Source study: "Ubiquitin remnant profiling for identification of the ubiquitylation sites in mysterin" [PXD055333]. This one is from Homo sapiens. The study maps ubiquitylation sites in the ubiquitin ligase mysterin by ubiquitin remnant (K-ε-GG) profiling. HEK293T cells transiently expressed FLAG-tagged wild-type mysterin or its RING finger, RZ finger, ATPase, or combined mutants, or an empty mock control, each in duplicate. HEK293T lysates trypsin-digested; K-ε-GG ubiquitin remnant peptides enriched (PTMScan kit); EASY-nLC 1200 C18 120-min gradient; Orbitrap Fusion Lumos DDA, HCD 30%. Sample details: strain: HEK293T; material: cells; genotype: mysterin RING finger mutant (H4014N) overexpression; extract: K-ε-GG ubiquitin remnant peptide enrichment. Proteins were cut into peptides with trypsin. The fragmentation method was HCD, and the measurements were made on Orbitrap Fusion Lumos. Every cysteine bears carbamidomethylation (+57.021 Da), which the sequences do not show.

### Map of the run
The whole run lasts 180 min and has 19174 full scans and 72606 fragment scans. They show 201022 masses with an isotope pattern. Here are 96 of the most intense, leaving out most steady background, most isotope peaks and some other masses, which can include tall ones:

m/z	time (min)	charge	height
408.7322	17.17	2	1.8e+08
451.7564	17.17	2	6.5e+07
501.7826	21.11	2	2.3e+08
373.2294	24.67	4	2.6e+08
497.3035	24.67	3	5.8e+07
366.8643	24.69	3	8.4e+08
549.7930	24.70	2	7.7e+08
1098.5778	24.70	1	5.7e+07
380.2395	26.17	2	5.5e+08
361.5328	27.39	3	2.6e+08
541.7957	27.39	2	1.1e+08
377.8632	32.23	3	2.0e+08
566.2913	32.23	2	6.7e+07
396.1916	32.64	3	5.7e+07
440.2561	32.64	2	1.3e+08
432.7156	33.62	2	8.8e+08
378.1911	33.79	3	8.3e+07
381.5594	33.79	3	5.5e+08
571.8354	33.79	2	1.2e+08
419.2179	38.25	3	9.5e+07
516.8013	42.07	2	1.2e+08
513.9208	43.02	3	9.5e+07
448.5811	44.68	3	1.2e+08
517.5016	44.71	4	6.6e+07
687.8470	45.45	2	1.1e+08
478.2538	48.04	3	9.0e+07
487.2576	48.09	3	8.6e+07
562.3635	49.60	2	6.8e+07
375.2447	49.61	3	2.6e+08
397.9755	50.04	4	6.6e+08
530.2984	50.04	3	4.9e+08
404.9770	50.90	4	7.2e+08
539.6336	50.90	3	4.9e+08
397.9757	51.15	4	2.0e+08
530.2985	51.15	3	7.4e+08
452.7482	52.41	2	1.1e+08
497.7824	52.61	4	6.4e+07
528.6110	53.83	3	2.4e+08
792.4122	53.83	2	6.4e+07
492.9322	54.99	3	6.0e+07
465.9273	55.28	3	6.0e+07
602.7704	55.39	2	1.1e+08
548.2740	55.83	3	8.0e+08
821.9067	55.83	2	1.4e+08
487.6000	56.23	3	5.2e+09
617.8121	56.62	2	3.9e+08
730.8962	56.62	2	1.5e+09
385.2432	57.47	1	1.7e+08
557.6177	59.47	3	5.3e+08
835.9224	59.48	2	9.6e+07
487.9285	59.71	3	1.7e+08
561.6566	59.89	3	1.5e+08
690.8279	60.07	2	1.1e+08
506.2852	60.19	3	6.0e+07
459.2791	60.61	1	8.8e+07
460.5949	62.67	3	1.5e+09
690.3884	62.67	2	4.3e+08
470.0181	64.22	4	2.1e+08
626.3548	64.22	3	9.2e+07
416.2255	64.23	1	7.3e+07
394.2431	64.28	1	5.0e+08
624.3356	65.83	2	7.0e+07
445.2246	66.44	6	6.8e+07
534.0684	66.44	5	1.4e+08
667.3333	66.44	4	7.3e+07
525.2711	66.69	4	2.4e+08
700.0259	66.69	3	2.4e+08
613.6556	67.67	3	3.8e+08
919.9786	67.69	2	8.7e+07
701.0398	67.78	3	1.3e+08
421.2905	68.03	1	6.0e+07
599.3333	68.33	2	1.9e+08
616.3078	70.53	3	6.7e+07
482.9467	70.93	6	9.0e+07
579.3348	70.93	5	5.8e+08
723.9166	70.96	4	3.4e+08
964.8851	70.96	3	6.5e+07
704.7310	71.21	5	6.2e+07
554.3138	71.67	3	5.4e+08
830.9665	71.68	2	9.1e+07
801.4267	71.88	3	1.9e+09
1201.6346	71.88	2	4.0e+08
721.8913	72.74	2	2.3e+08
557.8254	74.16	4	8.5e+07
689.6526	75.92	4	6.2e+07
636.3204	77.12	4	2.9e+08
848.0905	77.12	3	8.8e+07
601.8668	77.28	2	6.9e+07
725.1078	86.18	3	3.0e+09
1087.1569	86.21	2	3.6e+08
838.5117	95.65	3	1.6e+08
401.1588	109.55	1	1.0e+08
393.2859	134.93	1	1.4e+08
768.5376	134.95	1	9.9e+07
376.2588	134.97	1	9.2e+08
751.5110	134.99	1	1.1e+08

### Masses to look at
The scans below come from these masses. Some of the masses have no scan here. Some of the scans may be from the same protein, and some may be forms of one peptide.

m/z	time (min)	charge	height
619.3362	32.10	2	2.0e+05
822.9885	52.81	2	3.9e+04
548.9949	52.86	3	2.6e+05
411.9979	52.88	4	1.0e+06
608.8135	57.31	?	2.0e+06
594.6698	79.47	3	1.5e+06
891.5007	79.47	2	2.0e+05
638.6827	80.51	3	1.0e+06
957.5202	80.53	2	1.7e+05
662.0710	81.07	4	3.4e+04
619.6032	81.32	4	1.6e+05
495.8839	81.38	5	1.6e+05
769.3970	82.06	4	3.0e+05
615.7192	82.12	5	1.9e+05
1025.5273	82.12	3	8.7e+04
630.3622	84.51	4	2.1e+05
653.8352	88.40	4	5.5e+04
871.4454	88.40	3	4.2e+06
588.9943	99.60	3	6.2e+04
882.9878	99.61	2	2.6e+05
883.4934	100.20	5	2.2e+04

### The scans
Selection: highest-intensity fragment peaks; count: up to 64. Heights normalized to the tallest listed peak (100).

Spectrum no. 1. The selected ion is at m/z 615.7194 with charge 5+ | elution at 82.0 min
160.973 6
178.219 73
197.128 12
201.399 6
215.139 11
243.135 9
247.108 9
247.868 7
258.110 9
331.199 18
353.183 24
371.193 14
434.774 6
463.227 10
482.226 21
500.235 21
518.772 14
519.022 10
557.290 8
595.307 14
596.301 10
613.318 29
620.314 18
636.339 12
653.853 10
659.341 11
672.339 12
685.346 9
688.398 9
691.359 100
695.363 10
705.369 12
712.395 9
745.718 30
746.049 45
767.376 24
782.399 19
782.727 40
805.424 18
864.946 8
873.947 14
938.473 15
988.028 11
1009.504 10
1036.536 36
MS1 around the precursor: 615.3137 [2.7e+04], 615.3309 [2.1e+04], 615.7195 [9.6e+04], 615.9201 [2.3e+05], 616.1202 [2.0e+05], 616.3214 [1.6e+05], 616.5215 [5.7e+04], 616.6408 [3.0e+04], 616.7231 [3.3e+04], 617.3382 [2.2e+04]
Peak annotations:
331.199 y3
620.314 y6
767.376 y7
1009.504 y8
805.424 y13²⁺
873.947 y14²⁺
938.473 y15²⁺
1036.536 y17²⁺
691.359 y17³⁺
745.718 y18³⁺
243.135 b2
371.193 b3
500.235 b4
613.318 b5
712.395 b6
864.946 y14-H2O²⁺
353.183 b3-H2O
482.226 b4-H2O
595.307 b5-H2O
596.301 b5-NH3
695.363 b6-NH3
215.139 a2
197.128 int PV
258.110 int QE
463.227 int PVEH
746.049 y18³⁺ M+1
ID: ELQELVQYPVEHPDKFLK(+114.04)FGMTPSK (85%); else ELQELVQYPVEHPDK(+114.04)FLKFGMTPSK (10%)
From: Transitional endoplasmic reticulum ATPase (VCP, P55072)

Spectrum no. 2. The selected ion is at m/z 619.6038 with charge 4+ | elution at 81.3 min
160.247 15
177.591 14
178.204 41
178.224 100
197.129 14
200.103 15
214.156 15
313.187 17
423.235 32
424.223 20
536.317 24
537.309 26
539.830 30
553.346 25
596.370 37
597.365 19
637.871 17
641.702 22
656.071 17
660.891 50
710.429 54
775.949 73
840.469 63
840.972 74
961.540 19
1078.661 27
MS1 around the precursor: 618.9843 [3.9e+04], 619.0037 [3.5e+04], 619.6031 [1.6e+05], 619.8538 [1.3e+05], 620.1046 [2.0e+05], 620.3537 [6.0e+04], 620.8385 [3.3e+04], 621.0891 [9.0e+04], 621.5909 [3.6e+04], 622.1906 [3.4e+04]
Peak annotations:
1078.661 y9
539.830 y9²⁺
596.370 y10²⁺
660.891 y11²⁺
710.429 y12²⁺
775.949 y13²⁺
840.469 y14²⁺
961.540 y15²⁺
313.187 b3
423.235 b4-H2O
424.223 b4-NH3
536.317 b5-H2O
537.309 b5-NH3
214.156 a2
200.103 int AQ
840.972 y14²⁺ M+1
ID: QLAQIK(+114.04)EMVELPLRHPALFK (90%)
From: Transitional endoplasmic reticulum ATPase (VCP, P55072)

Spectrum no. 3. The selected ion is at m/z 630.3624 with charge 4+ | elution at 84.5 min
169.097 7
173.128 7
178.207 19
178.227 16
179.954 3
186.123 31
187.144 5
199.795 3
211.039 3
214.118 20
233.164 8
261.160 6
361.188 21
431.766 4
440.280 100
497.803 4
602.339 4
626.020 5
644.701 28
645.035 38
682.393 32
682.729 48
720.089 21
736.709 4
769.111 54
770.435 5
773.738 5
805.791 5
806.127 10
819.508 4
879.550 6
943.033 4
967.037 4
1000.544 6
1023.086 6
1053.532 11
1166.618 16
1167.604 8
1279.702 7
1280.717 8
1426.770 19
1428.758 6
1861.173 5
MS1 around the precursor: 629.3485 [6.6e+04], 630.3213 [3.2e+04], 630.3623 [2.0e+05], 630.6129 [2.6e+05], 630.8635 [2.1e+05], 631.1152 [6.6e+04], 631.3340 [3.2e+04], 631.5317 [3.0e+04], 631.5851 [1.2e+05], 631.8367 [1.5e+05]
Peak annotations:
879.550 y8
440.280 y8²⁺
644.701 y18³⁺
1023.086 y19²⁺
682.393 y19³⁺
720.089 y20³⁺
769.111 y21³⁺
214.118 b2
361.188 b3
431.766 y8-NH3²⁺
186.123 a2
169.097 int PA
233.164 int FI-CO
261.160 int FI
645.035 y18³⁺ M+1
682.729 y19³⁺ M+1
ID: NVFIIGATNRPDIIDPAILRPGR (60%); else something unlisted (40%)
From: Transitional endoplasmic reticulum ATPase (VCP, P55072), if the peptide is right

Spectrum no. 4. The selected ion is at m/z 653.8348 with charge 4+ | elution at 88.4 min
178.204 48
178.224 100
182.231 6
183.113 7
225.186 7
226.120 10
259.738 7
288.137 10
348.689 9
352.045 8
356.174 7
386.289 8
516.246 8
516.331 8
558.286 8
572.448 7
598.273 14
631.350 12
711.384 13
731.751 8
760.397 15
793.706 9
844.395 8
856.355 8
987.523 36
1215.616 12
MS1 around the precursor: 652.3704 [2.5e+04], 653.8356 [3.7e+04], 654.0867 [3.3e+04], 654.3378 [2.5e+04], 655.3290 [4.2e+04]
Peak annotations:
516.331 y3
631.350 y4
760.397 y5
987.523 y8
1215.616 y10
558.286 b5
516.246 int VTWE
ID: ETVVEVPQVTWEDIGGLEDVK(+114.04)R (90%)
From: Transitional endoplasmic reticulum ATPase (VCP, P55072)

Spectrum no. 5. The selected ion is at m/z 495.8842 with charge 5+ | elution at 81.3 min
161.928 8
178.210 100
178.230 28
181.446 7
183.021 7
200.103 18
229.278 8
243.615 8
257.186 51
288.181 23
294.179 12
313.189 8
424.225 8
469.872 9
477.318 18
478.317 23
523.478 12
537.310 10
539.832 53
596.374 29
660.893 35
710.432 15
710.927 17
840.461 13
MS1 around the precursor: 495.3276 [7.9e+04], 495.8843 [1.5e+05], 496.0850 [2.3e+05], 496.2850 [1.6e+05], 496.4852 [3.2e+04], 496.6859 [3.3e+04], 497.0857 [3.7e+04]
The same neutral mass as scan 2, at another charge and at about the same time. Shared peaks include scan 2's b3, y9²⁺, y10²⁺, y11²⁺, y12²⁺ and y14²⁺.
Peak annotations:
294.179 y2
288.181 y5²⁺
539.832 y9²⁺
596.374 y10²⁺
660.893 y11²⁺
710.432 y12²⁺
840.461 y14²⁺
313.189 b3
424.225 b4-NH3
537.310 b5-NH3
710.927 y12²⁺ M+1
ID: QLAQIK(+114.04)EMVELPLRHPALFK (90%)
From: Transitional endoplasmic reticulum ATPase (VCP, P55072)

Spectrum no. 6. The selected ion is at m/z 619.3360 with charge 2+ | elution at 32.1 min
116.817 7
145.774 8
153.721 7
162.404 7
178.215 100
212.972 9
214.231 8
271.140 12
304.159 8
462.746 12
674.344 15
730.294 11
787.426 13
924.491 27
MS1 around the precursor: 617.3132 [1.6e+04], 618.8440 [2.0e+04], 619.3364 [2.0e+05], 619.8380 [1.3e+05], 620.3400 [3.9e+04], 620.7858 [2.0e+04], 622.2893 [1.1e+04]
Peak annotations:
304.159 y2
674.344 y6
787.426 y7
924.491 y8
462.746 y8²⁺
ID: AK(+114.04)HLAAVEER (90%)
From: SWI/SNF complex subunit SMARCC1 (SMARCC1, Q92922) (or a close relative)

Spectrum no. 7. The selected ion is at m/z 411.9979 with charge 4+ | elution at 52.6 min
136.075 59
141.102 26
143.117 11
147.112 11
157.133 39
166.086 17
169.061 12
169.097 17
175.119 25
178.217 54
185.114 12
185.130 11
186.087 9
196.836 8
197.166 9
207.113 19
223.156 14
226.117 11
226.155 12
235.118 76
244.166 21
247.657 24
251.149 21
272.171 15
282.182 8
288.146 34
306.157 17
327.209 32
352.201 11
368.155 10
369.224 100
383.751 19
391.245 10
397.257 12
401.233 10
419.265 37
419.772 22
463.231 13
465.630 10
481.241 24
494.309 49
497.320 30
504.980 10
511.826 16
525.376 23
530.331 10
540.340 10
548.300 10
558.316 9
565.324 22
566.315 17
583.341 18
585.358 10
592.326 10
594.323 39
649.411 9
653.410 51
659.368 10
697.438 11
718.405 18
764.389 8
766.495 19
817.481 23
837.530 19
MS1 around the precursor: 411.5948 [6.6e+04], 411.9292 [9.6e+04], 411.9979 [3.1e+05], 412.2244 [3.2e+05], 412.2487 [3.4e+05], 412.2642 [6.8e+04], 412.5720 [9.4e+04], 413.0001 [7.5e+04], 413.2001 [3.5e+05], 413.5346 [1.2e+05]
Peak annotations:
175.119 y1
272.171 y2
369.224 y3
185.114 y3²⁺
497.320 y4
653.410 y6
327.209 y6²⁺
766.495 y7
383.751 y7²⁺
837.530 y8
419.265 y8²⁺
540.340 y9²⁺
235.118 b2
306.157 b3
566.315 b5
352.201 y3-NH3
288.146 b3-H2O
401.233 b4-H2O
548.300 b5-H2O
141.102 int PA-CO
157.133 int AL-CO
169.097 int PA
185.130 int AL
226.155 int KP
282.182 int PAL
ID: HPALFK(+114.04)AIGVKPPR (99%)
From: Transitional endoplasmic reticulum ATPase (VCP, P55072)

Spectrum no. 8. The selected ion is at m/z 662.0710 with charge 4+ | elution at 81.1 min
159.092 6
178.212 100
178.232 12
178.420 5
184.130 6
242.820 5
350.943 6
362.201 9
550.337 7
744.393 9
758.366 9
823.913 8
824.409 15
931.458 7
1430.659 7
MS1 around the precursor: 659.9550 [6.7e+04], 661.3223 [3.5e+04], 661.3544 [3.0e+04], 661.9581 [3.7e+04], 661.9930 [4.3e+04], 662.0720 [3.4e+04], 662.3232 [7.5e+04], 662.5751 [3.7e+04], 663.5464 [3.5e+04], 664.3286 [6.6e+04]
Peak annotations:
744.393 y6
758.366 y11²⁺
823.913 y12²⁺
824.409 y12²⁺ M+1
ID: HFEELETIMDREK(+114.04)EALEQQR (35%); else something unlisted (65%)
From: SWI/SNF complex subunit SMARCC1 (SMARCC1, Q92922), if the peptide is right

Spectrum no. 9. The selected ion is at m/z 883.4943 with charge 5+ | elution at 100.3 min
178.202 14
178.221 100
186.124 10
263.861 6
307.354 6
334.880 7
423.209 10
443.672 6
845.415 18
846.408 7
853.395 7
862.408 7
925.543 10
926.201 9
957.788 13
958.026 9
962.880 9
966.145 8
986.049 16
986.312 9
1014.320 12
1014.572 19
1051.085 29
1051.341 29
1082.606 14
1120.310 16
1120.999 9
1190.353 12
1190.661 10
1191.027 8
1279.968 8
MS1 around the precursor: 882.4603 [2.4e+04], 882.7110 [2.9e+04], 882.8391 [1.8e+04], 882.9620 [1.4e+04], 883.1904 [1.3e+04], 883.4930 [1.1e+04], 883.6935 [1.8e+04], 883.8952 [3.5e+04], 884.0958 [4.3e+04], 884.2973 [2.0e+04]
Peak annotations:
845.415 y6
423.209 y6²⁺
1190.661 y19²⁺
925.543 y23³⁺
1082.606 b29³⁺
1120.310 b30³⁺
1190.353 b32³⁺
186.124 a2
ID: NVFIIGATNRPDIIDPAILRPGRLDQLIYIPLPDEK(+114.04)SR (60%); else something unlisted (40%)
From: Transitional endoplasmic reticulum ATPase (VCP, P55072), if the peptide is right

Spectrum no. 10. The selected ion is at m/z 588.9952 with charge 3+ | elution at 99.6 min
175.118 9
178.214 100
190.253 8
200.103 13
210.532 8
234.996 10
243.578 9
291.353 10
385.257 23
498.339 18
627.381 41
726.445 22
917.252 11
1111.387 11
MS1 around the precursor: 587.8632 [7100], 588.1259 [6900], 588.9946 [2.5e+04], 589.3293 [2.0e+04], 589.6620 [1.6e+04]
Peak annotations:
175.118 y1
385.257 y3
498.339 y4
627.381 y5
726.445 y6
ID: (-17.03)-QLAQIK(+114.04)EMVELPLR (90%)
From: Transitional endoplasmic reticulum ATPase (VCP, P55072)

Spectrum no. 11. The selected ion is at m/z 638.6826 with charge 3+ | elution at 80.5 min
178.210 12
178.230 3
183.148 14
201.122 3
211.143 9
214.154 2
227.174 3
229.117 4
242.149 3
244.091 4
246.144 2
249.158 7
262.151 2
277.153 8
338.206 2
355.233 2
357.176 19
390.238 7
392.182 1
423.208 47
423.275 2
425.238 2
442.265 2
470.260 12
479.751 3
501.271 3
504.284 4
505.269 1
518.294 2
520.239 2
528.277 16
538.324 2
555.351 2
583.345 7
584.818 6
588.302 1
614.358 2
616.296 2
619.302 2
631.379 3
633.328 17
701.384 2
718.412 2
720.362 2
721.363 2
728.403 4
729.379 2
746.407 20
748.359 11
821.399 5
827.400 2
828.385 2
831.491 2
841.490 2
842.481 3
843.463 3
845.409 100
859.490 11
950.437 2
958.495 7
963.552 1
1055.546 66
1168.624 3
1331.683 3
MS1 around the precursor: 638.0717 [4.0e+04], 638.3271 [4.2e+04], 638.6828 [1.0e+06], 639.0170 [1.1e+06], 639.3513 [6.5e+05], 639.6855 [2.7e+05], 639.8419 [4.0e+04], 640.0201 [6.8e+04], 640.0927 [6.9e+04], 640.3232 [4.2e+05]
Peak annotations:
262.151 y2
504.284 y3
633.328 y4
748.359 y5
845.409 y6
423.208 y6²⁺
958.495 y7
479.751 y7²⁺
1055.546 y8
528.277 y8²⁺
1168.624 y9
584.818 y9²⁺
1331.683 y10
843.463 y13²⁺
229.117 b2
357.176 b3
470.260 b4
583.345 b5
746.407 b6
859.490 b7
827.400 y6-H2O
828.385 y6-NH3
728.403 b6-H2O
729.379 b6-NH3
201.122 a2
442.265 a4
555.351 a5
718.412 a6
831.491 a7
183.148 int IP-CO
211.143 int IP
214.154 int QL-CO
227.174 int LI
242.149 int QL
244.091 int DQ
249.158 int IY-CO
277.153 int IY
355.233 int QLI
390.238 int LIY
518.294 int QLIY
ID: LDQLIYIPLPDEK(+114.04)SR (99%)
From: Transitional endoplasmic reticulum ATPase (VCP, P55072)

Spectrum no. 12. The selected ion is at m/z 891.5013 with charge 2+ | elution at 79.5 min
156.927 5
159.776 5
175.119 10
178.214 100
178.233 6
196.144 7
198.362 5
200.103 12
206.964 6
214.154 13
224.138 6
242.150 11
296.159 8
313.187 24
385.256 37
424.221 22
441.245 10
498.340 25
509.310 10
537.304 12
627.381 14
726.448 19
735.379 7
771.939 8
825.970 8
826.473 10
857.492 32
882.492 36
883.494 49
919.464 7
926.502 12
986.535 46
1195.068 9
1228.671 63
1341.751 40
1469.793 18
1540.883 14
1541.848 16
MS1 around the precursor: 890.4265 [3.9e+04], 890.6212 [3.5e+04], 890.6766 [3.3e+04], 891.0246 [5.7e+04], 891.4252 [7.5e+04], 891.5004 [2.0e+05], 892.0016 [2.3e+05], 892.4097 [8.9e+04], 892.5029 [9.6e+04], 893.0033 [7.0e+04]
Compared with scan 10, the neutral mass is about 17.02 Da heavier. The peaks in common include that scan's y1, y3, y4, y5 and y6.
Peak annotations:
175.119 y1
385.256 y3
498.340 y4
627.381 y5
726.448 y6
857.492 y7
986.535 y8
1228.671 y9
1341.751 y10
242.150 b2
313.187 b3
441.245 b4
224.138 b2-H2O
296.159 b3-NH3
424.221 b4-NH3
537.304 b5-NH3
214.154 a2
882.492 parent-H2O²⁺
200.103 int AQ
ID: QLAQIK(+114.04)EMVELPLR (99%)
From: Transitional endoplasmic reticulum ATPase (VCP, P55072)

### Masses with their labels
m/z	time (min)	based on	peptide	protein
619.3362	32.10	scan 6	AK(+114.04)HLAAVEER	SMARCC1 (or a close relative)
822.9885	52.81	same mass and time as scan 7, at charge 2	HPALFK(+114.04)AIGVKPPR	VCP
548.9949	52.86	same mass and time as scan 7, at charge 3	HPALFK(+114.04)AIGVKPPR	VCP
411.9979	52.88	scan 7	HPALFK(+114.04)AIGVKPPR	VCP
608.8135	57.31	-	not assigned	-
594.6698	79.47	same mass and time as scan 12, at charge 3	QLAQIK(+114.04)EMVELPLR	VCP
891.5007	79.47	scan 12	QLAQIK(+114.04)EMVELPLR	VCP
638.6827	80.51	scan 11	LDQLIYIPLPDEK(+114.04)SR	VCP
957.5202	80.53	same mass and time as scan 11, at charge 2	LDQLIYIPLPDEK(+114.04)SR	VCP
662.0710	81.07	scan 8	HFEELETIMDREK(+114.04)EALEQQR (only a guess)	SMARCC1, if the peptide is right
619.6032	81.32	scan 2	QLAQIK(+114.04)EMVELPLRHPALFK	VCP
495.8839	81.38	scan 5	QLAQIK(+114.04)EMVELPLRHPALFK	VCP
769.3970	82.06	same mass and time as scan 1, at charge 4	ELQELVQYPVEHPDKFLK(+114.04)FGMTPSK (site uncertain)	VCP
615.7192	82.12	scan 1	ELQELVQYPVEHPDKFLK(+114.04)FGMTPSK (site uncertain)	VCP
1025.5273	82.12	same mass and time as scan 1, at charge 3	ELQELVQYPVEHPDKFLK(+114.04)FGMTPSK (site uncertain)	VCP
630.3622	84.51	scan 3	NVFIIGATNRPDIIDPAILRPGR (uncertain)	VCP, if the peptide is right
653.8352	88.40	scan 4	ETVVEVPQVTWEDIGGLEDVK(+114.04)R	VCP
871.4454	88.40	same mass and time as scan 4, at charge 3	ETVVEVPQVTWEDIGGLEDVK(+114.04)R	VCP
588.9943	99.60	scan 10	(-17.03)-QLAQIK(+114.04)EMVELPLR	VCP
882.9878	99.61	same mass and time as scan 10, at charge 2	(-17.03)-QLAQIK(+114.04)EMVELPLR	VCP
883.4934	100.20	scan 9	NVFIIGATNRPDIIDPAILRPGRLDQLIYIPLPDEK(+114.04)SR (uncertain)	VCP, if the peptide is right

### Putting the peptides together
- Scans 1, 2, 4, 5, 7, 10, 11 and 12: 6 peptides of Transitional endoplasmic reticulum ATPase (VCP, P55072). These scans cover residues 212-239, 466-512 and 639-653 of its 806 residues. Scans 3 and 9 may belong here too.